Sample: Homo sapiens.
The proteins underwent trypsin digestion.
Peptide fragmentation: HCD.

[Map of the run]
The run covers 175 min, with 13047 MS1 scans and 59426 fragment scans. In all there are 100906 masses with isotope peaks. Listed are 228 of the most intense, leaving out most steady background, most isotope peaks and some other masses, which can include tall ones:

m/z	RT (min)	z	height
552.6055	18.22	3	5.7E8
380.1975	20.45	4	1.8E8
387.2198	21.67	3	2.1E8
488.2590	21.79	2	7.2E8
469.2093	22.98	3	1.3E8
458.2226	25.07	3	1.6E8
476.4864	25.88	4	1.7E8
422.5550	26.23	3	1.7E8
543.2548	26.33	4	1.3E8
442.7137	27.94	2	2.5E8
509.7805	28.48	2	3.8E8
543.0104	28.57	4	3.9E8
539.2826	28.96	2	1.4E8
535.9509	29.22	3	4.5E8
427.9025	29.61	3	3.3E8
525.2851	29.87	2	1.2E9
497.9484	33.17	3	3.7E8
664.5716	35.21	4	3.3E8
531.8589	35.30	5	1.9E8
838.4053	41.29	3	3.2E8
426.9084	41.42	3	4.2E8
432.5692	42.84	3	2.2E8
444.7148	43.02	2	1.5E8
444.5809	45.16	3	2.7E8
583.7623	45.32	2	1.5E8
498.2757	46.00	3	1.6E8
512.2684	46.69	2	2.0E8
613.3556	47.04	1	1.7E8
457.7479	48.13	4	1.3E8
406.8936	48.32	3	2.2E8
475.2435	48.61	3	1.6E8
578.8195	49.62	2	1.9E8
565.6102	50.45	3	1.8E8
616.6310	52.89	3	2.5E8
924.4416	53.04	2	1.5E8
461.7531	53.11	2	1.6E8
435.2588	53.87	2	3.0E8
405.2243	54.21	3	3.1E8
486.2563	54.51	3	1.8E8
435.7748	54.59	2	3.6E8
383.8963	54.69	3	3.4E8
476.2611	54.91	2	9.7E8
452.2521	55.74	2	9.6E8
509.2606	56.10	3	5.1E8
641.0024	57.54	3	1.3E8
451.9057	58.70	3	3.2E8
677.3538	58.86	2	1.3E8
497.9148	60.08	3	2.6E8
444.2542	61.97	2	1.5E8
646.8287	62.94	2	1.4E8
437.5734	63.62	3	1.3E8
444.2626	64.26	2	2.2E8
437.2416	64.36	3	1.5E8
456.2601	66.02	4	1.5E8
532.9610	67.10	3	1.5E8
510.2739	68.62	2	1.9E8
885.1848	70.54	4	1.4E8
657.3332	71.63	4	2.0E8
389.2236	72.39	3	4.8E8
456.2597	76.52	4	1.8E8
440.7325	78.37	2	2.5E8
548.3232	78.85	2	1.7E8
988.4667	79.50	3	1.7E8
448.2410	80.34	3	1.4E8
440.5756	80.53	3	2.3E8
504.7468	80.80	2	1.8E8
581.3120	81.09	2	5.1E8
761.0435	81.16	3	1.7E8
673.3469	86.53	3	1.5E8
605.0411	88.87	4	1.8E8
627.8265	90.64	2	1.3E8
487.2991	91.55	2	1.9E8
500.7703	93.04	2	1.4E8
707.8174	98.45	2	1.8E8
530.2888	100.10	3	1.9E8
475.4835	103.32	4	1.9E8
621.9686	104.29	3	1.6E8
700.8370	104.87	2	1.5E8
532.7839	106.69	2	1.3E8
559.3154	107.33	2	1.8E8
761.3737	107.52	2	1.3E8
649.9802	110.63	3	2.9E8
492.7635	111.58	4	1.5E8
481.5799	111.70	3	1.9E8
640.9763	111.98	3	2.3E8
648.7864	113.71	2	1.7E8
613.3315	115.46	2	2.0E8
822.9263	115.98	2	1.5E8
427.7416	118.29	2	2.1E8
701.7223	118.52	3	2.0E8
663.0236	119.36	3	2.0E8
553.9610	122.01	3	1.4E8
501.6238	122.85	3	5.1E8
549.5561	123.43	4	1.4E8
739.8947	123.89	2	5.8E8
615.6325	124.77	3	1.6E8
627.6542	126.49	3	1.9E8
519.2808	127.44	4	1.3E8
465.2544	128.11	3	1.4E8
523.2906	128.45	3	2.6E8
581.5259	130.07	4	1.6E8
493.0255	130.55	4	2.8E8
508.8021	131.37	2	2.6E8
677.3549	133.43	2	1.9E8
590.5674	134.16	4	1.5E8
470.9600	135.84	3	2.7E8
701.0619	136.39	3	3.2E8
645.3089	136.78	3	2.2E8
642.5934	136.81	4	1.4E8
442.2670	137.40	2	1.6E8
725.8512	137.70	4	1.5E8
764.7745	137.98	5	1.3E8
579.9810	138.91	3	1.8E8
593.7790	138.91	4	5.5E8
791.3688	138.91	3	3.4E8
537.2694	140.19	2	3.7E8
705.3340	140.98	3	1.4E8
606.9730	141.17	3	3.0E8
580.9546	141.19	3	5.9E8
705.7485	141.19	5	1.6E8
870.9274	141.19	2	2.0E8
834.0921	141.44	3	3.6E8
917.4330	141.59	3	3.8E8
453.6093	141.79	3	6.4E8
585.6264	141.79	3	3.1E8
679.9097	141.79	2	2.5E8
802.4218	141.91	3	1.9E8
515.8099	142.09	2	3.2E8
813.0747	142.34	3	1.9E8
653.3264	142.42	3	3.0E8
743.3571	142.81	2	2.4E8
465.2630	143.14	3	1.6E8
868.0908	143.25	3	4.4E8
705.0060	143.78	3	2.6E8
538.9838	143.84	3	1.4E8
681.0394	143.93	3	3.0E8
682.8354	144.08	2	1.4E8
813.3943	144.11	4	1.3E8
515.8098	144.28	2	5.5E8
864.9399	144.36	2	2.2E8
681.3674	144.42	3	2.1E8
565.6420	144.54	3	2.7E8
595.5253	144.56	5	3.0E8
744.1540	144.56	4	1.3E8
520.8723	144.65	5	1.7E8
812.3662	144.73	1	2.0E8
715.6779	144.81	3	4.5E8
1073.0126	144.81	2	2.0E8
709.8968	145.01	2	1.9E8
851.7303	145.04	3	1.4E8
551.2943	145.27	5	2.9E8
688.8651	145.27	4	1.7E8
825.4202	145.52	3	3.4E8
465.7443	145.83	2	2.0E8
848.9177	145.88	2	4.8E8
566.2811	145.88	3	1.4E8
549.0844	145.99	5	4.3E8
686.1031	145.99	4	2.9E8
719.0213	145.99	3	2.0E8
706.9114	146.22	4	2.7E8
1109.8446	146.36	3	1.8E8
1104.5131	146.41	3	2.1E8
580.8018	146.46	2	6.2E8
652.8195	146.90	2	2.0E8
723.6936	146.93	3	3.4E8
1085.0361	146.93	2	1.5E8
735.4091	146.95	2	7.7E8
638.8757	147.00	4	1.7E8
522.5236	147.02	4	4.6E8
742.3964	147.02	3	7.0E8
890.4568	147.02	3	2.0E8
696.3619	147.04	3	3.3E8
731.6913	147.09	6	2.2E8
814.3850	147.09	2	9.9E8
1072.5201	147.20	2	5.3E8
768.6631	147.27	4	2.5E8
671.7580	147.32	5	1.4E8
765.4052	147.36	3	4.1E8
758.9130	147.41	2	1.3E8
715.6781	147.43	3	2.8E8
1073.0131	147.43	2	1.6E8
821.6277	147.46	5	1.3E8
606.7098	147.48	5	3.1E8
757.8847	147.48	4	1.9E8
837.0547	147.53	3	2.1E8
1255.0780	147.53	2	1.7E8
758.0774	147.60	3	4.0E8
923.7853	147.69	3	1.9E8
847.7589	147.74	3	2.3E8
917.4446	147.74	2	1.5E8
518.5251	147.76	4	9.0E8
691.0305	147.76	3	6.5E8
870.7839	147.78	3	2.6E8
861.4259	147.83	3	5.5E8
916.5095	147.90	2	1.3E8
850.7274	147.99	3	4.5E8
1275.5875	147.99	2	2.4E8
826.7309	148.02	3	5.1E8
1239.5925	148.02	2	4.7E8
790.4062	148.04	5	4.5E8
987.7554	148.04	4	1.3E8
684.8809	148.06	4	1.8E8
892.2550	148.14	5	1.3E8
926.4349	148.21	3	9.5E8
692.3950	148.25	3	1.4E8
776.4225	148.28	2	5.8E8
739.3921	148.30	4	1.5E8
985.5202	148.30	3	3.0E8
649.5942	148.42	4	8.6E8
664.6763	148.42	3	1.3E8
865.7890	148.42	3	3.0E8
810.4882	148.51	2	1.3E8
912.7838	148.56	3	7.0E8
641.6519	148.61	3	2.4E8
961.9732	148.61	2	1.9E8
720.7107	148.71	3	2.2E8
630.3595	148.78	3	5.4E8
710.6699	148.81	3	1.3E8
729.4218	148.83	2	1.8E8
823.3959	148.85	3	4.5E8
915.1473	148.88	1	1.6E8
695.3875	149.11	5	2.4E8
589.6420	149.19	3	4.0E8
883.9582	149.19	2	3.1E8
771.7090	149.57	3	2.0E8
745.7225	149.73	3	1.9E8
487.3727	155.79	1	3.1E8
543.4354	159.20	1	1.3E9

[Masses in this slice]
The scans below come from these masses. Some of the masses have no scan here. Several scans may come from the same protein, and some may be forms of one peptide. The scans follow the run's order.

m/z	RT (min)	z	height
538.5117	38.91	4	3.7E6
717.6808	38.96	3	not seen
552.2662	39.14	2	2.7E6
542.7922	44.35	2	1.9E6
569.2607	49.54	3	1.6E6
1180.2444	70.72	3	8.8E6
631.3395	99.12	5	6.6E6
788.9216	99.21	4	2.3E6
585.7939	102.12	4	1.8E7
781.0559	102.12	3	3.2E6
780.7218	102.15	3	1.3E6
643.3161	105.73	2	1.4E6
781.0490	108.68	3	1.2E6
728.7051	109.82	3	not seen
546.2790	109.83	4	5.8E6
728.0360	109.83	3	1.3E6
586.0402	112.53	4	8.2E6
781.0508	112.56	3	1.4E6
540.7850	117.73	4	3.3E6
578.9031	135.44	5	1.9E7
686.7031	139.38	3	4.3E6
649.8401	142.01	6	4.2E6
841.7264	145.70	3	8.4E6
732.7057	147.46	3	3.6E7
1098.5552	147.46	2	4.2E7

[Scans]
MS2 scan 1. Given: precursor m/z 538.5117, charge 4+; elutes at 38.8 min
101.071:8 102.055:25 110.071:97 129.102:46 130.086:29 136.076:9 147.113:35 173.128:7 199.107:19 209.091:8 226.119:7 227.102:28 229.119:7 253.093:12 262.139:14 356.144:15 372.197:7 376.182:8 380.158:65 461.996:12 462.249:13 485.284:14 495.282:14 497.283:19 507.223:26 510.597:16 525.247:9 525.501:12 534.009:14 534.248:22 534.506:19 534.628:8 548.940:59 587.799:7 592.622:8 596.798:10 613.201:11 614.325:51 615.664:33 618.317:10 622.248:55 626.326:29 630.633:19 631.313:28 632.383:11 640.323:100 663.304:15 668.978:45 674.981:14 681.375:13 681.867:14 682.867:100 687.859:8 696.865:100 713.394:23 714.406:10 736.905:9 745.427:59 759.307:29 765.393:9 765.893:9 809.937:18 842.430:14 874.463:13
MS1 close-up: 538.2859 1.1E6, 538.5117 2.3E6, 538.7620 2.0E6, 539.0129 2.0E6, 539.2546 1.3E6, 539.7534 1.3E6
Possible sequences:
#1 RYLSAQRESTSIHDMNDK | 90%
Source protein: Liprin-alpha-2 (PPFIA2, O75334)
Annotated peaks:
101.071 8 imm Q
102.055 25 imm E
110.071 97 imm H
129.102 46 y1-18
130.086 29 y1-17
136.076 9 imm Y
147.113 35 y1
173.128 7 n/a
199.107 19 n/a
209.091 8 n/a
226.119 7 n/a
227.102 28 n/a
229.119 7 n/a
253.093 12 int. HD
262.139 14 y2
356.144 15 n/a
372.197 7 n/a
376.182 8 y3
380.158 65 y6^2
461.996 12 n/a
462.249 13 n/a
485.284 14 n/a
495.282 14 n/a
497.283 19 n/a
507.223 26 y4
510.597 16 b13^3
525.247 9 n/a
525.501 12 n/a
534.009 14 precursor-18^4
534.248 22 n/a
534.506 19 n/a
534.628 8 n/a
548.940 59 b14^3
587.799 7 b10-18^2
592.622 8 b15^3
596.798 10 n/a
613.201 11 n/a
614.325 51 n/a
615.664 33 n/a
618.317 10 n/a
622.248 55 y5
626.326 29 n/a
630.633 19 b16^3
631.313 28 b11-18^2
632.383 11 n/a
640.323 100 b11^2
663.304 15 n/a
668.978 45 b17^3
674.981 14 n/a
681.375 13 n/a
681.867 14 n/a
682.867 100 n/a
687.859 8 b12-18^2
696.865 100 b12^2
713.394 23 n/a
714.406 10 n/a
736.905 9 n/a
745.427 59 n/a
759.307 29 y6
765.393 9 b13^2
765.893 9 b13^2 13C
809.937 18 n/a
842.430 14 n/a
874.463 13 n/a

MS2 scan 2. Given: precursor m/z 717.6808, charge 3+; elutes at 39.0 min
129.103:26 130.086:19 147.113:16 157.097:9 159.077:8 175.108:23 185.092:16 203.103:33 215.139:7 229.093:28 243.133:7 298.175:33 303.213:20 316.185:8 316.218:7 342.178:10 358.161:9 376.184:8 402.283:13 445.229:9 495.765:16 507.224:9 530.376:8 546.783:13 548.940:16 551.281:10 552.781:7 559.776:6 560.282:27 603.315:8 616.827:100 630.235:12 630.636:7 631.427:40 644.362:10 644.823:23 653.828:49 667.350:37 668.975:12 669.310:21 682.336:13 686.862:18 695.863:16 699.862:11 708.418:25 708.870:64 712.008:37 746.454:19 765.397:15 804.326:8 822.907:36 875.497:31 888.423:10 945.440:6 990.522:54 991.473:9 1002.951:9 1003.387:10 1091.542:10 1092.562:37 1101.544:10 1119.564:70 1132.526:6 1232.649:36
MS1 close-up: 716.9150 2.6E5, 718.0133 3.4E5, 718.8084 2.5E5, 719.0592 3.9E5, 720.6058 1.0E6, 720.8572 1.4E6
The same neutral mass as scan 1, at another charge and at about the same time. Recurring here: scan 1's b13^2, y1, y3 and y4.
Possible sequences:
#1 RYLSAQRESTSIHDMNDK | 90%
Source protein: Liprin-alpha-2 (PPFIA2, O75334)
Annotated peaks:
129.103 26 y1-18
130.086 19 y1-17
147.113 16 y1
157.097 9 n/a
159.077 8 n/a
175.108 23 n/a
185.092 16 n/a
203.103 33 n/a
215.139 7 n/a
229.093 28 n/a
243.133 7 n/a
298.175 33 n/a
303.213 20 n/a
316.185 8 n/a
316.218 7 n/a
342.178 10 n/a
358.161 9 n/a
376.184 8 y3
402.283 13 n/a
445.229 9 n/a
495.765 16 n/a
507.224 9 y4
530.376 8 n/a
546.783 13 n/a
548.940 16 n/a
551.281 10 n/a
552.781 7 n/a
559.776 6 n/a
560.282 27 n/a
603.315 8 n/a
616.827 100 n/a
630.235 12 n/a
630.636 7 n/a
631.427 40 n/a
644.362 10 n/a
644.823 23 n/a
653.828 49 n/a
667.350 37 n/a
668.975 12 n/a
669.310 21 n/a
682.336 13 n/a
686.862 18 n/a
695.863 16 n/a
699.862 11 n/a
708.418 25 n/a
708.870 64 n/a
712.008 37 precursor-17^3
746.454 19 n/a
765.397 15 b13^2
804.326 8 n/a
822.907 36 b14^2
875.497 31 b7
888.423 10 b15^2
945.440 6 b16^2
990.522 54 n/a
991.473 9 n/a
1002.951 9 b17^2
1003.387 10 n/a
1091.542 10 b9
1092.562 37 n/a
1101.544 10 n/a
1119.564 70 n/a
1132.526 6 n/a
1232.649 36 n/a

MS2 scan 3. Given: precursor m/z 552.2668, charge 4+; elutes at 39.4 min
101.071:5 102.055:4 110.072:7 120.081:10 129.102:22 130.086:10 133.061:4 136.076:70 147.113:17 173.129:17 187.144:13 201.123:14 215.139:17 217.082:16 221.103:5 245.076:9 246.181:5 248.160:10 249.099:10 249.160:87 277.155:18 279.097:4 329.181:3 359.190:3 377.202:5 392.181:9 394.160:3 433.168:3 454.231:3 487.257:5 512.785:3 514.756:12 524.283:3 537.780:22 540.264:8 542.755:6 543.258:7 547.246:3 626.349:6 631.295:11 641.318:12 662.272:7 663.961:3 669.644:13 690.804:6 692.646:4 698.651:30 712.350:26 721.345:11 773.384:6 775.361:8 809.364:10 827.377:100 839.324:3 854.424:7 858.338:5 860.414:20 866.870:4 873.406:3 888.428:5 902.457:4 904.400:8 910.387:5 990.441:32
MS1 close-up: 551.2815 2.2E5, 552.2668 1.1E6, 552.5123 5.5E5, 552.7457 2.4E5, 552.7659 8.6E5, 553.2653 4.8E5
Possible sequences:
#1 LPLNDC[Carbamidomethyl]RYALYDATYETK | 90%
Source protein: Cofilin-2 (CFL2, Q9Y281)
Annotated peaks:
101.071 5 n/a
102.055 4 imm E
110.072 7 n/a
120.081 10 n/a
129.102 22 y1-18
130.086 10 y1-17
133.061 4 n/a
136.076 70 imm Y
147.113 17 y1
173.129 17 n/a
187.144 13 n/a
201.123 14 n/a
215.139 17 n/a
217.082 16 n/a
221.103 5 n/a
245.076 9 n/a
246.181 5 n/a
248.160 10 y2
249.099 10 n/a
249.160 87 n/a
277.155 18 n/a
279.097 4 n/a
329.181 3 n/a
359.190 3 y3-18
377.202 5 y3
392.181 9 int. LYD
394.160 3 int. TYE
433.168 3 n/a
454.231 3 n/a
487.257 5 n/a
512.785 3 n/a
514.756 12 n/a
524.283 3 n/a
537.780 22 n/a
540.264 8 y4
542.755 6 n/a
543.258 7 b9-18^2
547.246 3 n/a
626.349 6 n/a
631.295 11 n/a
641.318 12 y5
662.272 7 n/a
663.961 3 n/a
669.644 13 n/a
690.804 6 n/a
692.646 4 n/a
698.651 30 n/a
712.350 26 y6
721.345 11 n/a
773.384 6 n/a
775.361 8 n/a
809.364 10 y7-18
827.377 100 y7
839.324 3 n/a
854.424 7 n/a
858.338 5 n/a
860.414 20 n/a
866.870 4 n/a
873.406 3 n/a
888.428 5 n/a
902.457 4 n/a
904.400 8 n/a
910.387 5 n/a
990.441 32 y8

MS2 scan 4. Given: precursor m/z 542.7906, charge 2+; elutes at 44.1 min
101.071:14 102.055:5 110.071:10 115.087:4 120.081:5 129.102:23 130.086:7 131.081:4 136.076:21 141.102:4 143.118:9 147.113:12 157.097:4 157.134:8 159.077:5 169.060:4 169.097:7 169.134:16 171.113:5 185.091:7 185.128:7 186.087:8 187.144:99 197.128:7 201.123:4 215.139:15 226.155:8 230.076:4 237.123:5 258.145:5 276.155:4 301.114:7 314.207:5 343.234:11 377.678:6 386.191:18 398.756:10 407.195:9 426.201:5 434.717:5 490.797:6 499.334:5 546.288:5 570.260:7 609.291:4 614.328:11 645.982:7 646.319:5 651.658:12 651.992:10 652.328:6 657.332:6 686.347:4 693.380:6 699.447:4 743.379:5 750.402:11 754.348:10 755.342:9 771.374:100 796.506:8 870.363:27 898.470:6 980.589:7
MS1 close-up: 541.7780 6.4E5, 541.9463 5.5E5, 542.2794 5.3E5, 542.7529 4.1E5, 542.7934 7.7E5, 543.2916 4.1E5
Possible sequences:
#1 SAIRDNNPVV | 45%
Source protein: Pyruvate dehydrogenase E1 component subunit beta, mitochondrial (PDHB, P11177), if the peptide is right
Annotated peaks:
101.071 14 n/a
102.055 5 n/a
110.071 10 n/a
115.087 4 n/a
120.081 5 n/a
129.102 23 n/a
130.086 7 n/a
131.081 4 a2
136.076 21 n/a
141.102 4 n/a
143.118 9 n/a
147.113 12 n/a
157.097 4 n/a
157.134 8 n/a
159.077 5 b2
169.060 4 n/a
169.097 7 n/a
169.134 16 n/a
171.113 5 n/a
185.091 7 n/a
185.128 7 n/a
186.087 8 n/a
187.144 99 n/a
197.128 7 n/a
201.123 4 n/a
215.139 15 n/a
226.155 8 n/a
230.076 4 n/a
237.123 5 n/a
258.145 5 n/a
276.155 4 n/a
301.114 7 n/a
314.207 5 y3
343.234 11 n/a
377.678 6 b7-17^2
386.191 18 b7^2
398.756 10 n/a
407.195 9 n/a
426.201 5 b8-17^2
434.717 5 b8^2
490.797 6 n/a
499.334 5 n/a
546.288 5 n/a
570.260 7 n/a
609.291 4 n/a
614.328 11 n/a
645.982 7 n/a
646.319 5 n/a
651.658 12 n/a
651.992 10 n/a
652.328 6 n/a
657.332 6 b6
686.347 4 n/a
693.380 6 n/a
699.447 4 n/a
743.379 5 a7
750.402 11 n/a
754.348 10 b7-17
755.342 9 n/a
771.374 100 b7
796.506 8 n/a
870.363 27 n/a
898.470 6 n/a
980.589 7 n/a

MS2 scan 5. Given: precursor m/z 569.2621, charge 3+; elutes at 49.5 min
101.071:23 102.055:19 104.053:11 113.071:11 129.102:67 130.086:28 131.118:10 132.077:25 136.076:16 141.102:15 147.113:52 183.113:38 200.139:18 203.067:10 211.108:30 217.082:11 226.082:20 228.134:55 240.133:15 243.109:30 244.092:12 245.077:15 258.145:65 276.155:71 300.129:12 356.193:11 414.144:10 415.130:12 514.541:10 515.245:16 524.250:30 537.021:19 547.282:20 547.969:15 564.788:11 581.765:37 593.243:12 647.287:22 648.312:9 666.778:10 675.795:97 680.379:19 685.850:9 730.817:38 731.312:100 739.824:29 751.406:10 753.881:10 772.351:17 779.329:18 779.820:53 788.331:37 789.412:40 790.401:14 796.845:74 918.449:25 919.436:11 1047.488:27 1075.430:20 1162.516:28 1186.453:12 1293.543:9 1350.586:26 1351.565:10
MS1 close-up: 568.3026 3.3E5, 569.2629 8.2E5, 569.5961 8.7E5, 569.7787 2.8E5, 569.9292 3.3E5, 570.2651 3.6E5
Possible sequences:
#1 INQGMDEELERDEK | 99%
Source protein: Pyruvate dehydrogenase E1 component subunit beta, mitochondrial (PDHB, P11177)
Annotated peaks:
101.071 23 imm Q
102.055 19 imm E
104.053 11 imm M
113.071 11 n/a
129.102 67 y1-18
130.086 28 y1-17
131.118 10 n/a
132.077 25 n/a
136.076 16 n/a
141.102 15 n/a
147.113 52 y1
183.113 38 n/a
200.139 18 a2
203.067 10 n/a
211.108 30 b2-17
217.082 11 int. DE-28
226.082 20 n/a
228.134 55 b2
240.133 15 n/a
243.109 30 int. NQ
244.092 12 n/a
245.077 15 int. DE
258.145 65 y2-18
276.155 71 y2
300.129 12 int. NQG
356.193 11 b3
414.144 10 n/a
415.130 12 n/a
514.541 10 n/a
515.245 16 y8-18^2
524.250 30 y8^2
537.021 19 n/a
547.282 20 y4
547.969 15 n/a
564.788 11 n/a
581.765 37 y9^2
593.243 12 n/a
647.287 22 y10^2
648.312 9 n/a
666.778 10 n/a
675.795 97 y11^2
680.379 19 n/a
685.850 9 n/a
730.817 38 y12-18^2
731.312 100 y12-17^2
739.824 29 y12^2
751.406 10 n/a
753.881 10 n/a
772.351 17 n/a
779.329 18 n/a
779.820 53 n/a
788.331 37 b7
789.412 40 y6
790.401 14 n/a
796.845 74 y13^2
918.449 25 y7
919.436 11 n/a
1047.488 27 y8
1075.430 20 n/a
1162.516 28 y9
1186.453 12 n/a
1293.543 9 n/a
1350.586 26 y11
1351.565 10 n/a

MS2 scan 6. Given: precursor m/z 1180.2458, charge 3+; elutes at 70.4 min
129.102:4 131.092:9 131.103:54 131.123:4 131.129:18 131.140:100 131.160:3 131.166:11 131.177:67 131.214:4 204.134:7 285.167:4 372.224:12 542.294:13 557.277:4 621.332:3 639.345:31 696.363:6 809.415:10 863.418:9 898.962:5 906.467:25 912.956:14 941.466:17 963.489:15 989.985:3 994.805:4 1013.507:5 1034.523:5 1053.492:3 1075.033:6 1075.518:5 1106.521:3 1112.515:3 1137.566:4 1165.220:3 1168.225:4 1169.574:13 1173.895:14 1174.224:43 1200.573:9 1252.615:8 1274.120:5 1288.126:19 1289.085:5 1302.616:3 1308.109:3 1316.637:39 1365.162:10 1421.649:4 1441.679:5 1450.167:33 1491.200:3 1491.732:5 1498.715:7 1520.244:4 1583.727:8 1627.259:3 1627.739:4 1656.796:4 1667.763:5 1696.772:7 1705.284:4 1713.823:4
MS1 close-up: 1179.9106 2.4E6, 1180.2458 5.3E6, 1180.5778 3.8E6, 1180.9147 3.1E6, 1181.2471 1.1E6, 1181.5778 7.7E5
Possible sequences: no confident match

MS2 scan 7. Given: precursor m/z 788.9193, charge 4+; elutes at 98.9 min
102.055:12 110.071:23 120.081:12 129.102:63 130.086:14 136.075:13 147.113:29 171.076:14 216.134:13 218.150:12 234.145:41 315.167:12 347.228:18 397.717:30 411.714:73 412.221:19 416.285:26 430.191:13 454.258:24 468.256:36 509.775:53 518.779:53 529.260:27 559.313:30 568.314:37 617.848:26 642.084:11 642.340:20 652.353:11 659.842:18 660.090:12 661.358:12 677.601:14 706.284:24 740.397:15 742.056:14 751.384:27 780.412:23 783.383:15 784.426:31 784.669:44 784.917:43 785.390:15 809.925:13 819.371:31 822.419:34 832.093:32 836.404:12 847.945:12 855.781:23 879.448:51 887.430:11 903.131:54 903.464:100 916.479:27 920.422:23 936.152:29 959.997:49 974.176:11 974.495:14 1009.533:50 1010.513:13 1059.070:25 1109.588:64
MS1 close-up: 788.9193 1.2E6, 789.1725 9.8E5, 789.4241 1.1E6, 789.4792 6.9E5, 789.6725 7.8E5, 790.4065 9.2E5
Possible sequences:
#1 IERQGTHITVVSHSRPVGHC[Carbamidomethyl]LEAAAVLSK | 99%
Source protein: Pyruvate dehydrogenase E1 component subunit beta, mitochondrial (PDHB, P11177)
Annotated peaks:
102.055 12 imm E
110.071 23 imm H
120.081 12 n/a
129.102 63 y1-18
130.086 14 y1-17
136.075 13 n/a
147.113 29 y1
171.076 14 n/a
216.134 13 y2-18
218.150 12 n/a
234.145 41 y2
315.167 12 n/a
347.228 18 y3
397.717 30 n/a
411.714 73 b7^2
412.221 19 n/a
416.285 26 n/a
430.191 13 n/a
454.258 24 n/a
468.256 36 b8^2
509.775 53 b9-18^2
518.779 53 b9^2
529.260 27 n/a
559.313 30 b10-18^2
568.314 37 b10^2
617.848 26 b11^2
642.084 11 n/a
642.340 20 n/a
652.353 11 b18^3
659.842 18 n/a
660.090 12 n/a
661.358 12 b12^2
677.601 14 n/a
706.284 24 n/a
740.397 15 n/a
742.056 14 n/a
751.384 27 b20^3
780.412 23 n/a
783.383 15 n/a
784.426 31 precursor-18^4
784.669 44 precursor-17^4
784.917 43 precursor-17^4 13C
785.390 15 n/a
809.925 13 n/a
819.371 31 n/a
822.419 34 b7
832.093 32 b22^3
836.404 12 n/a
847.945 12 y16^2
855.781 23 b23^3
879.448 51 b24^3
887.430 11 n/a
903.131 54 b25^3
903.464 100 b25^3 13C
916.479 27 y17^2
920.422 23 n/a
936.152 29 b26^3
959.997 49 y18^2
974.176 11 n/a
974.495 14 n/a
1009.533 50 y19^2
1010.513 13 n/a
1059.070 25 y20^2
1109.588 64 y21^2

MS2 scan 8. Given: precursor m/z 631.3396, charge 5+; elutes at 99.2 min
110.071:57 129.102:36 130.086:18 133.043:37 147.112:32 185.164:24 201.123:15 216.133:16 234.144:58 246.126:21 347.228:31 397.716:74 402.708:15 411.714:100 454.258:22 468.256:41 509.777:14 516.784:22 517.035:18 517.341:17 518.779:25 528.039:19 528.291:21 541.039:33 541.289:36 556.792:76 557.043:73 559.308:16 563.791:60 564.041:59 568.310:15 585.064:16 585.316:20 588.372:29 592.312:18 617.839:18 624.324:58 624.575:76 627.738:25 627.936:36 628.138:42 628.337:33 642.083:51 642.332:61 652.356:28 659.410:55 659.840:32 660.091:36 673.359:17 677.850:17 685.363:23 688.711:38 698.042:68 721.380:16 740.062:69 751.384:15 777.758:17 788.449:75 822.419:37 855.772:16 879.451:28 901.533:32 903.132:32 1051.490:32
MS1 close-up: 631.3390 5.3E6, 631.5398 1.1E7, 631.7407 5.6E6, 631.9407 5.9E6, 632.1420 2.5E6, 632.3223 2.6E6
Same neutral mass as scan 7, in a different charge state and at about the same time. The peaks in common include scan 7's b18^3, b20^3, b23^3, b24^3, b25^3, y1, y2 and y3.
Possible sequences:
#1 IERQGTHITVVSHSRPVGHC[Carbamidomethyl]LEAAAVLSK | 99%
Source protein: Pyruvate dehydrogenase E1 component subunit beta, mitochondrial (PDHB, P11177)
Annotated peaks:
110.071 57 imm H
129.102 36 y1-18
130.086 18 y1-17
133.043 37 imm C(cam)
147.112 32 y1
185.164 24 n/a
201.123 15 int. TV
216.133 16 y2-18
234.144 58 y2
246.126 21 n/a
347.228 31 y3
397.716 74 n/a
402.708 15 b7-18^2
411.714 100 b7^2
454.258 22 n/a
468.256 41 b8^2
509.777 14 b9-18^2
516.784 22 n/a
517.035 18 n/a
517.341 17 n/a
518.779 25 b9^2
528.039 19 n/a
528.291 21 n/a
541.039 33 n/a
541.289 36 n/a
556.792 76 n/a
557.043 73 n/a
559.308 16 b10-18^2
563.791 60 n/a
564.041 59 n/a
568.310 15 b10^2
585.064 16 n/a
585.316 20 n/a
588.372 29 y6
592.312 18 n/a
617.839 18 n/a
624.324 58 n/a
624.575 76 n/a
627.738 25 precursor-18^5
627.936 36 precursor-17^5
628.138 42 precursor-17^5 13C
628.337 33 precursor-17^5 13C2
642.083 51 n/a
642.332 61 n/a
652.356 28 b18^3
659.410 55 y7
659.840 32 n/a
660.091 36 n/a
673.359 17 y19^3
677.850 17 n/a
685.363 23 b6
688.711 38 n/a
698.042 68 b19^3
721.380 16 b13-17^2
740.062 69 y21^3
751.384 15 b20^3
777.758 17 y22^3
788.449 75 y8
822.419 37 b7
855.772 16 b23^3
879.451 28 b24^3
901.533 32 y9
903.132 32 b25^3
1051.490 32 n/a

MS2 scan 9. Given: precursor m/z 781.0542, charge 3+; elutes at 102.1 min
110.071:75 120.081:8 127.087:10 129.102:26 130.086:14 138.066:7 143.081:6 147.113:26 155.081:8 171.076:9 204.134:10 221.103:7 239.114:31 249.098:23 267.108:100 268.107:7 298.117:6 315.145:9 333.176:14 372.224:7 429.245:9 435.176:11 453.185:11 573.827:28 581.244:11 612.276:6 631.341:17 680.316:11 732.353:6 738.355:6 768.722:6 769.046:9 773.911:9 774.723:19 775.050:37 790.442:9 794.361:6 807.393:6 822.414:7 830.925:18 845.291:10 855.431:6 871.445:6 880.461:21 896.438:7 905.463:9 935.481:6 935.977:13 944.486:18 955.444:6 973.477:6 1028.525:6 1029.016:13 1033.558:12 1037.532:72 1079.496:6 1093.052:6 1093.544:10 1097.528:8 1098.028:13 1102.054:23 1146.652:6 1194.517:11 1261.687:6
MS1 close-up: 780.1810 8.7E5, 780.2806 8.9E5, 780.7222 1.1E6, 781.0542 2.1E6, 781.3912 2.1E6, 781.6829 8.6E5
Possible sequences:
#1 HEWQVNGLDDIKDRSTLGEK with an M+1 precursor | 99%
Source protein: Cofilin-2 (CFL2, Q9Y281)
Annotated peaks:
110.071 75 imm H
120.081 8 n/a
127.087 10 n/a
129.102 26 y1-18
130.086 14 y1-17
138.066 7 n/a
143.081 6 n/a
147.113 26 y1
155.081 8 n/a
171.076 9 n/a
204.134 10 n/a
221.103 7 n/a
239.114 31 a2
249.098 23 b2-18
267.108 100 b2
268.107 7 n/a
298.117 6 n/a
315.145 9 int. WQ
333.176 14 y3
372.224 7 n/a
429.245 9 n/a
435.176 11 b3-18
453.185 11 b3
573.827 28 y10^2
581.244 11 b4
612.276 6 n/a
631.341 17 y11^2
680.316 11 b5
732.353 6 n/a
738.355 6 n/a
768.722 6 n/a
769.046 9 n/a
773.911 9 y14^2
774.723 19 precursor-18^3
775.050 37 precursor-17^3
790.442 9 y7
794.361 6 b6
807.393 6 n/a
822.414 7 y15-17^2
830.925 18 y15^2
845.291 10 n/a
855.431 6 n/a
871.445 6 y16-18^2
880.461 21 y16^2
896.438 7 n/a
905.463 9 y8
935.481 6 y17-18^2
935.977 13 y17-17^2
944.486 18 y17^2
955.444 6 n/a
973.477 6 n/a
1028.525 6 y18-18^2
1029.016 13 y18-17^2
1033.558 12 y9
1037.532 72 y18^2
1079.496 6 b9
1093.052 6 y19-18^2
1093.544 10 y19-17^2
1097.528 8 b19^2
1098.028 13 b19^2 13C
1102.054 23 y19^2
1146.652 6 y10
1194.517 11 b10
1261.687 6 y11

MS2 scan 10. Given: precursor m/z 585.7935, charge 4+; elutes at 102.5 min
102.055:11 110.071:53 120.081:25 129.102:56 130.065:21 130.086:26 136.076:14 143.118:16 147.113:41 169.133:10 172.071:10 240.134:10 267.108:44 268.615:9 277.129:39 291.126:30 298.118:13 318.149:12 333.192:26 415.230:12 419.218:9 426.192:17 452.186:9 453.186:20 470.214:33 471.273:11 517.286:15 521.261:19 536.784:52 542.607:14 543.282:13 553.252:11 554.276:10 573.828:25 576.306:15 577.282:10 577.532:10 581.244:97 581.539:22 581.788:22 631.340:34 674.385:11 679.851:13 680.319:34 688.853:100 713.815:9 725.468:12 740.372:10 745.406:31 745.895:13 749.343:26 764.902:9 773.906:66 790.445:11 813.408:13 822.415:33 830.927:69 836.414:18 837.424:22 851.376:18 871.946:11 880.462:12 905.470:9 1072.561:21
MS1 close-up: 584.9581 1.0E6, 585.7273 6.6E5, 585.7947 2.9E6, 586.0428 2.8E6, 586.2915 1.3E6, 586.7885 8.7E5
Possible sequences:
#1 HEWQVNGLDDIKDRSTLGEK | 99%
Source protein: Cofilin-2 (CFL2, Q9Y281)
Annotated peaks:
102.055 11 imm E
110.071 53 imm H
120.081 25 n/a
129.102 56 y1-18
130.065 21 n/a
130.086 26 y1-17
136.076 14 n/a
143.118 16 n/a
147.113 41 y1
169.133 10 n/a
172.071 10 int. NG
240.134 10 n/a
267.108 44 b2
268.615 9 n/a
277.129 39 n/a
291.126 30 b4^2
298.118 13 n/a
318.149 12 n/a
333.192 26 n/a
415.230 12 n/a
419.218 9 n/a
426.192 17 b7^2
452.186 9 n/a
453.186 20 b3
470.214 33 n/a
471.273 11 n/a
517.286 15 y9^2
521.261 19 n/a
536.784 52 n/a
542.607 14 n/a
543.282 13 n/a
553.252 11 a4
554.276 10 n/a
573.828 25 y10^2
576.306 15 n/a
577.282 10 n/a
577.532 10 n/a
581.244 97 b4
581.539 22 precursor-17^4
581.788 22 precursor-17^4 13C
631.340 34 y11^2
674.385 11 n/a
679.851 13 y12-18^2
680.319 34 b5
688.853 100 y12^2
713.815 9 n/a
725.468 12 n/a
740.372 10 n/a
745.406 31 n/a
745.895 13 n/a
749.343 26 n/a
764.902 9 y14-18^2
773.906 66 y14^2
790.445 11 y7
813.408 13 n/a
822.415 33 y15-17^2
830.927 69 y15^2
836.414 18 n/a
837.424 22 n/a
851.376 18 b7
871.946 11 y16-17^2
880.462 12 y16^2
905.470 9 y8
1072.561 21 n/a

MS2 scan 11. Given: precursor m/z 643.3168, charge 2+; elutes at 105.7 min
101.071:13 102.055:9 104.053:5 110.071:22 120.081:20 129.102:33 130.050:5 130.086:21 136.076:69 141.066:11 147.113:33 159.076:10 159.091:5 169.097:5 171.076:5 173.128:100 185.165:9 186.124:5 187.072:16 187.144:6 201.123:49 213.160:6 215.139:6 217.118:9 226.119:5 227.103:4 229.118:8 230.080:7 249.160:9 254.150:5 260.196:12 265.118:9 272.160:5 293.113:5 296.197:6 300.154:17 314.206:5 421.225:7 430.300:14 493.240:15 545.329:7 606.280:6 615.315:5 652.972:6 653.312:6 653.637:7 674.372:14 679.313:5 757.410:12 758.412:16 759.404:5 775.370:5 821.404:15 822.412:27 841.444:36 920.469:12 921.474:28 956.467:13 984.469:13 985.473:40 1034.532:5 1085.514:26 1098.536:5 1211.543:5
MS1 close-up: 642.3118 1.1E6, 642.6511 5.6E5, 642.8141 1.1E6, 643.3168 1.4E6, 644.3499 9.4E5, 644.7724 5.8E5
Possible sequences:
#1 TVEDPYTSFVK | 75%
Source protein: Cofilin-2 (CFL2, Q9Y281), if the peptide is right
Annotated peaks:
101.071 13 n/a
102.055 9 imm E
104.053 5 n/a
110.071 22 n/a
120.081 20 imm F
129.102 33 y1-18
130.050 5 n/a
130.086 21 y1-17
136.076 69 imm Y
141.066 11 n/a
147.113 33 y1
159.076 10 n/a
159.091 5 n/a
169.097 5 n/a
171.076 5 n/a
173.128 100 a2
185.165 9 n/a
186.124 5 n/a
187.072 16 n/a
187.144 6 n/a
201.123 49 b2
213.160 6 n/a
215.139 6 n/a
217.118 9 n/a
226.119 5 n/a
227.103 4 n/a
229.118 8 int. VE
230.080 7 n/a
249.160 9 n/a
254.150 5 n/a
260.196 12 n/a
265.118 9 int. YT
272.160 5 n/a
293.113 5 n/a
296.197 6 n/a
300.154 17 n/a
314.206 5 n/a
421.225 7 y7^2
430.300 14 n/a
493.240 15 n/a
545.329 7 n/a
606.280 6 n/a
615.315 5 n/a
652.972 6 n/a
653.312 6 n/a
653.637 7 n/a
674.372 14 n/a
679.313 5 n/a
757.410 12 n/a
758.412 16 n/a
759.404 5 n/a
775.370 5 n/a
821.404 15 n/a
822.412 27 n/a
841.444 36 y7
920.469 12 n/a
921.474 28 n/a
956.467 13 y8
984.469 13 n/a
985.473 40 n/a
1034.532 5 n/a
1085.514 26 y9
1098.536 5 n/a
1211.543 5 n/a

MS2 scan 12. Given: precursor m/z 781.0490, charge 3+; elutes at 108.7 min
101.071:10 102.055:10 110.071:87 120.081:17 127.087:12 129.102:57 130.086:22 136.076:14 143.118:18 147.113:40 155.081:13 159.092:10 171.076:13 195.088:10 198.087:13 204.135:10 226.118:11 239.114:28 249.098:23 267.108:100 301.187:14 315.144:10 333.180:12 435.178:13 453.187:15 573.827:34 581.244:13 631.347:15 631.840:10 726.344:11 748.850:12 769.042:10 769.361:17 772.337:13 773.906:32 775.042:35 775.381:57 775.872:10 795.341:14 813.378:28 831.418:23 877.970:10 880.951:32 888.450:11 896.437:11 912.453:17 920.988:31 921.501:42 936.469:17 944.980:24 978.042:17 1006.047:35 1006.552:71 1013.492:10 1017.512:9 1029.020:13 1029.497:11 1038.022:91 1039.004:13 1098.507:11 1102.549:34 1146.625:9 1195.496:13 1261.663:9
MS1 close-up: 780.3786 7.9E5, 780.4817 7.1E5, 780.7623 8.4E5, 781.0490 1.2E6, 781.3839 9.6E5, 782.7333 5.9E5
Relative to scan 10, the neutral mass is about 0.98 Da heavier. The peaks in common include scan 10's b2, b3, b4, y1, y10^2, y11^2 and y14^2. Shifted by that mass, divided by the ion's charge: that scan's y15^2 to 831.42, y16^2 to 880.95.
Possible sequences:
#1 HEWQVN[Deamidated]GLDDIKDRSTLGEK | 99%
Source protein: Cofilin-2 (CFL2, Q9Y281)
Annotated peaks:
101.071 10 imm Q
102.055 10 imm E
110.071 87 imm H
120.081 17 n/a
127.087 12 n/a
129.102 57 y1-18
130.086 22 y1-17
136.076 14 n/a
143.118 18 n/a
147.113 40 y1
155.081 13 n/a
159.092 10 imm W
171.076 13 n/a
195.088 10 n/a
198.087 13 n/a
204.135 10 n/a
226.118 11 n/a
239.114 28 a2
249.098 23 b2-18
267.108 100 b2
301.187 14 n/a
315.144 10 int. WQ
333.180 12 y3
435.178 13 b3-18
453.187 15 b3
573.827 34 y10^2
581.244 13 b4
631.347 15 y11^2
631.840 10 n/a
726.344 11 n/a
748.850 12 n/a
769.042 10 n/a
769.361 17 n/a
772.337 13 n/a
773.906 32 y14^2
775.042 35 precursor-18^3
775.381 57 precursor-17^3
775.872 10 n/a
795.341 14 b6
813.378 28 n/a
831.418 23 y15^2
877.970 10 n/a
880.951 32 y16^2
888.450 11 y8-17
896.437 11 n/a
912.453 17 n/a
920.988 31 n/a
921.501 42 n/a
936.469 17 y17-17^2
944.980 24 y17^2
978.042 17 n/a
1006.047 35 n/a
1006.552 71 n/a
1013.492 10 n/a
1017.512 9 n/a
1029.020 13 y18-18^2
1029.497 11 y18-17^2
1038.022 91 y18^2
1039.004 13 n/a
1098.507 11 n/a
1102.549 34 y19^2
1146.625 9 n/a
1195.496 13 b10
1261.663 9 y11

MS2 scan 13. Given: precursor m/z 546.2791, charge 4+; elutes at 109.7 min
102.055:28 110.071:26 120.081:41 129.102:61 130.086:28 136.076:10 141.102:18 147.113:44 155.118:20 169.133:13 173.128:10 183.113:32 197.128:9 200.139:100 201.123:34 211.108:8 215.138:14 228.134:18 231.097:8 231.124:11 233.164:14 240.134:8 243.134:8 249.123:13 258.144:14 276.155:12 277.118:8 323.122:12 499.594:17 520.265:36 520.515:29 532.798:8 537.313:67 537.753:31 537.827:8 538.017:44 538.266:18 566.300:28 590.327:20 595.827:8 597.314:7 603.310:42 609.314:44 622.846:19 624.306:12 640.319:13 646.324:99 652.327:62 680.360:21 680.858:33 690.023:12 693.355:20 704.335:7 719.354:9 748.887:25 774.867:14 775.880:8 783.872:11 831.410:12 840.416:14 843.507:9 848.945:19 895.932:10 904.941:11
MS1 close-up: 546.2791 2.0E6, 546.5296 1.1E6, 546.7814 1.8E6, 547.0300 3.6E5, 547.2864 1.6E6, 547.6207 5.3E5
Possible sequences:
#1 NLEESLHDKERLAEEIEK | 99%
Source protein: Liprin-alpha-2 (PPFIA2, O75334)
Annotated peaks:
102.055 28 imm E
110.071 26 imm H
120.081 41 n/a
129.102 61 y1-18
130.086 28 y1-17
136.076 10 n/a
141.102 18 n/a
147.113 44 y1
155.118 20 n/a
169.133 13 n/a
173.128 10 n/a
183.113 32 n/a
197.128 9 n/a
200.139 100 a2
201.123 34 n/a
211.108 8 b2-17
215.138 14 n/a
228.134 18 b2
231.097 8 n/a
231.124 11 n/a
233.164 14 n/a
240.134 8 n/a
243.134 8 n/a
249.123 13 n/a
258.144 14 y2-18
276.155 12 y2
277.118 8 n/a
323.122 12 n/a
499.594 17 y12^3
520.265 36 n/a
520.515 29 n/a
532.798 8 n/a
537.313 67 n/a
537.753 31 n/a
537.827 8 n/a
538.017 44 n/a
538.266 18 n/a
566.300 28 y14^3
590.327 20 n/a
595.827 8 n/a
597.314 7 n/a
603.310 42 n/a
609.314 44 y15^3
622.846 19 y10^2
624.306 12 n/a
640.319 13 n/a
646.324 99 n/a
652.327 62 y16^3
680.360 21 y11^2
680.858 33 y11^2 13C
690.023 12 y17^3
693.355 20 n/a
704.335 7 n/a
719.354 9 n/a
748.887 25 y12^2
774.867 14 n/a
775.880 8 n/a
783.872 11 n/a
831.410 12 n/a
840.416 14 n/a
843.507 9 n/a
848.945 19 y14^2
895.932 10 n/a
904.941 11 n/a

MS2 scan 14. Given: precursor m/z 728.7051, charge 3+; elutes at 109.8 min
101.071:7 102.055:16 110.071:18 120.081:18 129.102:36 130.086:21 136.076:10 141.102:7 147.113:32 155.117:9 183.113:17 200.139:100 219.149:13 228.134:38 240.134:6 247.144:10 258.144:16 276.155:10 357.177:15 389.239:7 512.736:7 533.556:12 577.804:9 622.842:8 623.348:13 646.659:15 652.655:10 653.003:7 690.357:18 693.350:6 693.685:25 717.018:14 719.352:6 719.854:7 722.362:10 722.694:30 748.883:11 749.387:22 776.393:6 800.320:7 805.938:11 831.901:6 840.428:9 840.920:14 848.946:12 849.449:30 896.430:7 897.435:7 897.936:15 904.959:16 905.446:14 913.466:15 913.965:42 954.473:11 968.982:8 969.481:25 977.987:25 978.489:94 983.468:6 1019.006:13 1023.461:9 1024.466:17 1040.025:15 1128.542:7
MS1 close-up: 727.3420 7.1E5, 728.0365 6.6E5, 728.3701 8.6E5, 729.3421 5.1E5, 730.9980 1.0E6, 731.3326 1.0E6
Possible sequences:
#1 NLEESLHDKERLAEEIEK with an M+2 precursor | 90%
Source protein: Liprin-alpha-2 (PPFIA2, O75334)
Annotated peaks:
101.071 7 n/a
102.055 16 imm E
110.071 18 imm H
120.081 18 n/a
129.102 36 y1-18
130.086 21 y1-17
136.076 10 n/a
141.102 7 n/a
147.113 32 y1
155.117 9 n/a
183.113 17 n/a
200.139 100 a2
219.149 13 n/a
228.134 38 b2
240.134 6 n/a
247.144 10 n/a
258.144 16 y2-18
276.155 10 y2
357.177 15 b3
389.239 7 y3
512.736 7 n/a
533.556 12 n/a
577.804 9 n/a
622.842 8 y10^2
623.348 13 y10^2 13C
646.659 15 n/a
652.655 10 n/a
653.003 7 n/a
690.357 18 n/a
693.350 6 n/a
693.685 25 n/a
717.018 14 n/a
719.352 6 n/a
719.854 7 n/a
722.362 10 precursor-17^3
722.694 30 precursor-17^3 13C
748.883 11 y12^2
749.387 22 y12^2 13C
776.393 6 n/a
800.320 7 n/a
805.938 11 n/a
831.901 6 n/a
840.428 9 y14-17^2
840.920 14 n/a
848.946 12 y14^2
849.449 30 y14^2 13C
896.430 7 n/a
897.435 7 b15^2
897.936 15 b15^2 13C
904.959 16 y15-17^2
905.446 14 n/a
913.466 15 y15^2
913.965 42 y15^2 13C
954.473 11 n/a
968.982 8 y16-18^2
969.481 25 y16-17^2
977.987 25 y16^2
978.489 94 y16^2 13C
983.468 6 n/a
1019.006 13 n/a
1023.461 9 n/a
1024.466 17 n/a
1040.025 15 n/a
1128.542 7 n/a

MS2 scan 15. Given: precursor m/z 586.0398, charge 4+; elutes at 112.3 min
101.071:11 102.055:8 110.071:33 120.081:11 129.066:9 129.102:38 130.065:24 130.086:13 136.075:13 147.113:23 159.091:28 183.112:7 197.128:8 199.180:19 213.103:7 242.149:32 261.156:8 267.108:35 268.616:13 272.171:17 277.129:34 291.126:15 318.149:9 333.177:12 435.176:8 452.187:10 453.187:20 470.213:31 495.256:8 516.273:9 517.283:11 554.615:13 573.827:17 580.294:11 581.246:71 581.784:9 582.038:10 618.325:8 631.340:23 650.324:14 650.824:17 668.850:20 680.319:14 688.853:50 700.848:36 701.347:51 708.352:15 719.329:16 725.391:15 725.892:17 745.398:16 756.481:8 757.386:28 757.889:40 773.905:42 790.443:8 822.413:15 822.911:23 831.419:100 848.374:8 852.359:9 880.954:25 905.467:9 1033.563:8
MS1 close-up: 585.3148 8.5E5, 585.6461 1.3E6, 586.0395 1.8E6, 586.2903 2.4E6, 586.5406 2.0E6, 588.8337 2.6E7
Same neutral mass as scan 12, at another charge, but 4 min later. Recurring here: scan 12's b4, y1, y3, y10^2, y11^2, y14^2, y15^2 and y16^2.
Possible sequences:
#1 HEWQVN[Deamidated]GLDDIKDRSTLGEK | 99%
Source protein: Cofilin-2 (CFL2, Q9Y281)
Annotated peaks:
101.071 11 imm Q
102.055 8 imm E
110.071 33 imm H
120.081 11 n/a
129.066 9 n/a
129.102 38 y1-18
130.065 24 n/a
130.086 13 y1-17
136.075 13 n/a
147.113 23 y1
159.091 28 imm W
183.112 7 n/a
197.128 8 n/a
199.180 19 n/a
213.103 7 n/a
242.149 32 n/a
261.156 8 n/a
267.108 35 b2
268.616 13 n/a
272.171 17 n/a
277.129 34 n/a
291.126 15 b4^2
318.149 9 n/a
333.177 12 y3
435.176 8 b3-18
452.187 10 n/a
453.187 20 b3
470.213 31 n/a
495.256 8 n/a
516.273 9 y14^3
517.283 11 y9^2
554.615 13 y15^3
573.827 17 y10^2
580.294 11 n/a
581.246 71 b4
581.784 9 precursor-17^4
582.038 10 precursor-17^4 13C
618.325 8 n/a
631.340 23 y11^2
650.324 14 n/a
650.824 17 n/a
668.850 20 n/a
680.319 14 b5
688.853 50 y12^2
700.848 36 n/a
701.347 51 n/a
708.352 15 n/a
719.329 16 n/a
725.391 15 n/a
725.892 17 n/a
745.398 16 y13^2
756.481 8 n/a
757.386 28 n/a
757.889 40 n/a
773.905 42 y14^2
790.443 8 y7
822.413 15 y15-18^2
822.911 23 y15-17^2
831.419 100 y15^2
848.374 8 n/a
852.359 9 b7
880.954 25 y16^2
905.467 9 y8
1033.563 8 y9

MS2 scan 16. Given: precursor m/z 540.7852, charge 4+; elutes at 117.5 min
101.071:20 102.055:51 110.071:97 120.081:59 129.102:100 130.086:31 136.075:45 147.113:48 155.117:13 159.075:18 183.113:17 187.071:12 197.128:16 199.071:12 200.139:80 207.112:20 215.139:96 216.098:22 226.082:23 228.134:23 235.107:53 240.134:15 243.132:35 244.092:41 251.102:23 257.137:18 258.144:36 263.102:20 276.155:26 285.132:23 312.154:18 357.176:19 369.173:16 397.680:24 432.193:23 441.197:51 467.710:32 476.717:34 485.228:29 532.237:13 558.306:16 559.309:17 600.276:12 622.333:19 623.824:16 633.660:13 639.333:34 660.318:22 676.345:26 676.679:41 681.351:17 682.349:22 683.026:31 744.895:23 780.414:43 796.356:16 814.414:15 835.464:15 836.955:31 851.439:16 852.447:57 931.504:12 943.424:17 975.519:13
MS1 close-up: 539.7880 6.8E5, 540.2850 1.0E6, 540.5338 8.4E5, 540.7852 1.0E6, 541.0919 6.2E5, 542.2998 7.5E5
Possible sequences:
#1 LENELANKEAILRQMEEK with an M+2 precursor | 99%
Source protein: Liprin-alpha-2 (PPFIA2, O75334)
Annotated peaks:
101.071 20 imm Q
102.055 51 imm E
110.071 97 n/a
120.081 59 n/a
129.102 100 y1-18
130.086 31 y1-17
136.075 45 n/a
147.113 48 y1
155.117 13 n/a
159.075 18 n/a
183.113 17 n/a
187.071 12 n/a
197.128 16 n/a
199.071 12 n/a
200.139 80 n/a
207.112 20 n/a
215.139 96 a2
216.098 22 n/a
226.082 23 n/a
228.134 23 n/a
235.107 53 n/a
240.134 15 n/a
243.132 35 b2
244.092 41 n/a
251.102 23 n/a
257.137 18 n/a
258.144 36 y2-18
263.102 20 n/a
276.155 26 y2
285.132 23 n/a
312.154 18 n/a
357.176 19 b3
369.173 16 n/a
397.680 24 n/a
432.193 23 n/a
441.197 51 n/a
467.710 32 n/a
476.717 34 n/a
485.228 29 n/a
532.237 13 n/a
558.306 16 y14^3
559.309 17 y9^2
600.276 12 n/a
622.333 19 n/a
623.824 16 y10^2
633.660 13 n/a
639.333 34 y16^3
660.318 22 n/a
676.345 26 n/a
676.679 41 n/a
681.351 17 n/a
682.349 22 y17^3
683.026 31 n/a
744.895 23 y12^2
780.414 43 y13^2
796.356 16 n/a
814.414 15 n/a
835.464 15 n/a
836.955 31 y14^2
851.439 16 n/a
852.447 57 n/a
931.504 12 n/a
943.424 17 n/a
975.519 13 n/a

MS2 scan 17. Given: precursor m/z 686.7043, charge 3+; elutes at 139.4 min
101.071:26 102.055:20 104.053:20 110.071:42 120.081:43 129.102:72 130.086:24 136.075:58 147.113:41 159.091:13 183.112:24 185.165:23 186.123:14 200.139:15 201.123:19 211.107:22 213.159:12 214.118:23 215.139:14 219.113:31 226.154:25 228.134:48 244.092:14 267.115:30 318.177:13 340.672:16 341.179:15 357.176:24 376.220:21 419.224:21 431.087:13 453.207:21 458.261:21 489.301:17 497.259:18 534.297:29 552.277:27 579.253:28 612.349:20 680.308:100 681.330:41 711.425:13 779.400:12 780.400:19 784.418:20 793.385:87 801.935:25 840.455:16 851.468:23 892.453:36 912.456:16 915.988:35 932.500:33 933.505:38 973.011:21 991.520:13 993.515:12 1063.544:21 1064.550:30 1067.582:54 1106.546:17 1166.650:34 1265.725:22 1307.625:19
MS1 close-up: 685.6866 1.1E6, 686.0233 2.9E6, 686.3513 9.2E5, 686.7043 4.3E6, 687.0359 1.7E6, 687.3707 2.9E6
Possible sequences:
#1 LNEVIRQVDVVITC[Carbamidomethyl]TGNK | 99%
Source protein: S-adenosylhomocysteine hydrolase-like protein 1 (AHCYL1, O43865)
Annotated peaks:
101.071 26 imm Q
102.055 20 imm E
104.053 20 n/a
110.071 42 n/a
120.081 43 n/a
129.102 72 y1-18
130.086 24 y1-17
136.075 58 n/a
147.113 41 y1
159.091 13 n/a
183.112 24 n/a
185.165 23 int. VI-28
186.123 14 n/a
200.139 15 a2
201.123 19 n/a
211.107 22 b2-17
213.159 12 int. VI
214.118 23 n/a
215.139 14 int. IT
219.113 31 n/a
226.154 25 n/a
228.134 48 b2
244.092 14 int. NE
267.115 30 n/a
318.177 13 y3
340.672 16 n/a
341.179 15 n/a
357.176 24 b3
376.220 21 n/a
419.224 21 y4
431.087 13 n/a
453.207 21 n/a
458.261 21 n/a
489.301 17 n/a
497.259 18 n/a
534.297 29 b9^2
552.277 27 n/a
579.253 28 y5
612.349 20 n/a
680.308 100 y6
681.330 41 n/a
711.425 13 n/a
779.400 12 n/a
780.400 19 n/a
784.418 20 n/a
793.385 87 y7
801.935 25 y14^2
840.455 16 n/a
851.468 23 y15^2
892.453 36 y8
912.456 16 n/a
915.988 35 y16^2
932.500 33 n/a
933.505 38 n/a
973.011 21 y17^2
991.520 13 y9
993.515 12 n/a
1063.544 21 n/a
1064.550 30 n/a
1067.582 54 b9
1106.546 17 y10
1166.650 34 b10
1265.725 22 b11
1307.625 19 n/a
Another precursor seems to contribute: HSVEVQVNVMSENILTGAK, 3+, precursor 685.69. Ions: 376.22 [y4] | 453.21 [b4] | 489.30 [y5] | 552.28 [b5] | 779.40 [b7] | 932.50 [y9] | 1063.54 [y10]

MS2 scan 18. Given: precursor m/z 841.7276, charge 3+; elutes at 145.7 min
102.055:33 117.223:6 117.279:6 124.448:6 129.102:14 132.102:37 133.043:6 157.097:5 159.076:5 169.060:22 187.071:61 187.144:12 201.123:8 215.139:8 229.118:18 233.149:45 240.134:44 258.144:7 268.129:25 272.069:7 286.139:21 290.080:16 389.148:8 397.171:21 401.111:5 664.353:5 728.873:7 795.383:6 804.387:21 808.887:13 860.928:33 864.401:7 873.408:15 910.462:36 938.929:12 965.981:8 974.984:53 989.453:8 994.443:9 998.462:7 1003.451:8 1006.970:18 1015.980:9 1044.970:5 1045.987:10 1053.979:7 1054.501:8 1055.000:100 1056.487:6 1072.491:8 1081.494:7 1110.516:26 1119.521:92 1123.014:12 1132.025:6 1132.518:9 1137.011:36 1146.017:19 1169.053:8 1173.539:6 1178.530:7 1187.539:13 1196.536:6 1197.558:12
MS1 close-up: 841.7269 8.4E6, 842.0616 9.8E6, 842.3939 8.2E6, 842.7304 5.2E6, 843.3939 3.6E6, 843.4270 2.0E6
Possible sequences:
#1 EGVEC[Carbamidomethyl]EVINMRTIRPMDMETI | 99%
Source protein: Pyruvate dehydrogenase E1 component subunit beta, mitochondrial (PDHB, P11177)
Annotated peaks:
102.055 33 a1
117.223 6 n/a
117.279 6 n/a
124.448 6 n/a
129.102 14 int. GV-28
132.102 37 y1
133.043 6 imm C(cam)
157.097 5 int. GV
159.076 5 a2
169.060 22 b2-18
187.071 61 b2
187.144 12 n/a
201.123 8 int. VE-28
215.139 8 y2-18
229.118 18 int. VE
233.149 45 y2
240.134 44 n/a
258.144 7 a3
268.129 25 b3-18
272.069 7 int. EC[Carbamidomethyl]-18
286.139 21 b3
290.080 16 int. EC[Carbamidomethyl]
389.148 8 int. VEC[Carbamidomethyl]
397.171 21 b4-18
401.111 5 n/a
664.353 5 n/a
728.873 7 n/a
795.383 6 y13-18^2
804.387 21 y13^2
808.887 13 n/a
860.928 33 y14^2
864.401 7 n/a
873.408 15 n/a
910.462 36 y15^2
938.929 12 n/a
965.981 8 y16-18^2
974.984 53 y16^2
989.453 8 n/a
994.443 9 n/a
998.462 7 n/a
1003.451 8 n/a
1006.970 18 b17-18^2
1015.980 9 b17^2
1044.970 5 n/a
1045.987 10 y17-18^2
1053.979 7 n/a
1054.501 8 n/a
1055.000 100 y17^2
1056.487 6 n/a
1072.491 8 b18-18^2
1081.494 7 b18^2
1110.516 26 y18-18^2
1119.521 92 y18^2
1123.014 12 n/a
1132.025 6 n/a
1132.518 9 n/a
1137.011 36 b19-18^2
1146.017 19 b19^2
1169.053 8 y19^2
1173.539 6 n/a
1178.530 7 n/a
1187.539 13 b20-18^2
1196.536 6 b20^2
1197.558 12 y20^2

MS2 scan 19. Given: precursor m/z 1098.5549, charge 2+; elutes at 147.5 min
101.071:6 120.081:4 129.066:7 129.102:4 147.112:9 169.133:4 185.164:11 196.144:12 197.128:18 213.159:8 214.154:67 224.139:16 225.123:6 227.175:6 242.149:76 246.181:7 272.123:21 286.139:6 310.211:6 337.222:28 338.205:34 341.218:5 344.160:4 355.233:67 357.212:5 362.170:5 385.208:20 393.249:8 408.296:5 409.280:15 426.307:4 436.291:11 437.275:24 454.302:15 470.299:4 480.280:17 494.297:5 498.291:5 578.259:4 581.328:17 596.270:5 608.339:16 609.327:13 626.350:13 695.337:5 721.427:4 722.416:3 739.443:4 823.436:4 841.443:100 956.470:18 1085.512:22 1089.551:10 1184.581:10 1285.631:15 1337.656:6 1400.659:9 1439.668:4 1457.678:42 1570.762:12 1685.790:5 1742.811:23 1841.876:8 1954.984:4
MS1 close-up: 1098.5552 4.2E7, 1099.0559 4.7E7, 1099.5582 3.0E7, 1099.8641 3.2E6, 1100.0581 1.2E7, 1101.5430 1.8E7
Possible sequences:
#1 QILVGDIGDTVEDPYTSFVK | 99%
Source protein: Cofilin-2 (CFL2, Q9Y281)
Annotated peaks:
101.071 6 a1
120.081 4 imm F
129.066 7 n/a
129.102 4 y1-18
147.112 9 y1
169.133 4 n/a
185.164 11 int. LV-28
196.144 12 n/a
197.128 18 n/a
213.159 8 int. LV
214.154 67 a2
224.139 16 b2-18
225.123 6 b2-17
227.175 6 int. IL
242.149 76 b2
246.181 7 y2
272.123 21 int. VGD
286.139 6 int. GDI
310.211 6 n/a
337.222 28 b3-18
338.205 34 b3-17
341.218 5 n/a
344.160 4 int. PYT-18
355.233 67 b3
357.212 5 n/a
362.170 5 int. PYT
385.208 20 int. LVGD
393.249 8 y3
408.296 5 n/a
409.280 15 n/a
426.307 4 a4
436.291 11 b4-18
437.275 24 b4-17
454.302 15 b4
470.299 4 n/a
480.280 17 y4
494.297 5 b5-17
498.291 5 n/a
578.259 4 n/a
581.328 17 y5
596.270 5 int. PYTSF
608.339 16 b6-18
609.327 13 b6-17
626.350 13 b6
695.337 5 int. PYTSFV
721.427 4 b7-18
722.416 3 n/a
739.443 4 n/a
823.436 4 y7-18
841.443 100 y7
956.470 18 y8
1085.512 22 y9
1089.551 10 precursor-18^2
1184.581 10 y10
1285.631 15 y11
1337.656 6 b13-18
1400.659 9 y12
1439.668 4 y13-18
1457.678 42 y13
1570.762 12 y14
1685.790 5 y15
1742.811 23 y16
1841.876 8 y17
1954.984 4 n/a

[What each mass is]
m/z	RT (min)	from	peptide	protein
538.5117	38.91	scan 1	RYLSAQRESTSIHDMNDK	PPFIA2
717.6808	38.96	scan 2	RYLSAQRESTSIHDMNDK	PPFIA2
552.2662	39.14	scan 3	LPLNDC[Carbamidomethyl]RYALYDATYETK	CFL2
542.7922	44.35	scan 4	SAIRDNNPVV (only a guess)	PDHB, if the peptide is right
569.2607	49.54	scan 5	INQGMDEELERDEK	PDHB
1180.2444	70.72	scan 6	unknown	-
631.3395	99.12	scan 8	IERQGTHITVVSHSRPVGHC[Carbamidomethyl]LEAAAVLSK	PDHB
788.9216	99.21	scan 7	IERQGTHITVVSHSRPVGHC[Carbamidomethyl]LEAAAVLSK	PDHB
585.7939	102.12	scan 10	HEWQVNGLDDIKDRSTLGEK	CFL2
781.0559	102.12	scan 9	HEWQVNGLDDIKDRSTLGEK with an M+1 precursor	CFL2
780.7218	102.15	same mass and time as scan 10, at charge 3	HEWQVNGLDDIKDRSTLGEK	CFL2
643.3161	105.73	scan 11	TVEDPYTSFVK (uncertain)	CFL2, if the peptide is right
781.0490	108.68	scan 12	HEWQVN[Deamidated]GLDDIKDRSTLGEK	CFL2
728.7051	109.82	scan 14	NLEESLHDKERLAEEIEK with an M+2 precursor	PPFIA2
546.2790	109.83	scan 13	NLEESLHDKERLAEEIEK	PPFIA2
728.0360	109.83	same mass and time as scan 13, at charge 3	NLEESLHDKERLAEEIEK	PPFIA2
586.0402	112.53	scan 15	HEWQVN[Deamidated]GLDDIKDRSTLGEK	CFL2
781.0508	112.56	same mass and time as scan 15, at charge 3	HEWQVN[Deamidated]GLDDIKDRSTLGEK	CFL2
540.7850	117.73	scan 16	LENELANKEAILRQMEEK with an M+2 precursor	PPFIA2
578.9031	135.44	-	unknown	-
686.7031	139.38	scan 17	LNEVIRQVDVVITC[Carbamidomethyl]TGNK	AHCYL1
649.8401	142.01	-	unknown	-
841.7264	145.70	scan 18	EGVEC[Carbamidomethyl]EVINMRTIRPMDMETI	PDHB
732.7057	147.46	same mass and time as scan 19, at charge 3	QILVGDIGDTVEDPYTSFVK	CFL2
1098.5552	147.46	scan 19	QILVGDIGDTVEDPYTSFVK	CFL2

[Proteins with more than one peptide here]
- Scans 1, 2, 13, 14 and 16: 3 peptides of Liprin-alpha-2 (PPFIA2, O75334). These scans cover residues 346-381 and 507-524 of its 1257 residues.
- Scans 3, 9, 10, 12, 15 and 19: 3 peptides of Cofilin-2 (CFL2, Q9Y281). These scans cover residues 54-73, 75-92 and 133-152 of its 166 residues. Scan 11 may belong here too.
- Scans 5, 7, 8 and 18: 3 peptides of Pyruvate dehydrogenase E1 component subunit beta, mitochondrial (PDHB, P11177). These scans cover residues 39-52 and 230-279 of its 359 residues. Scan 4 may belong here too.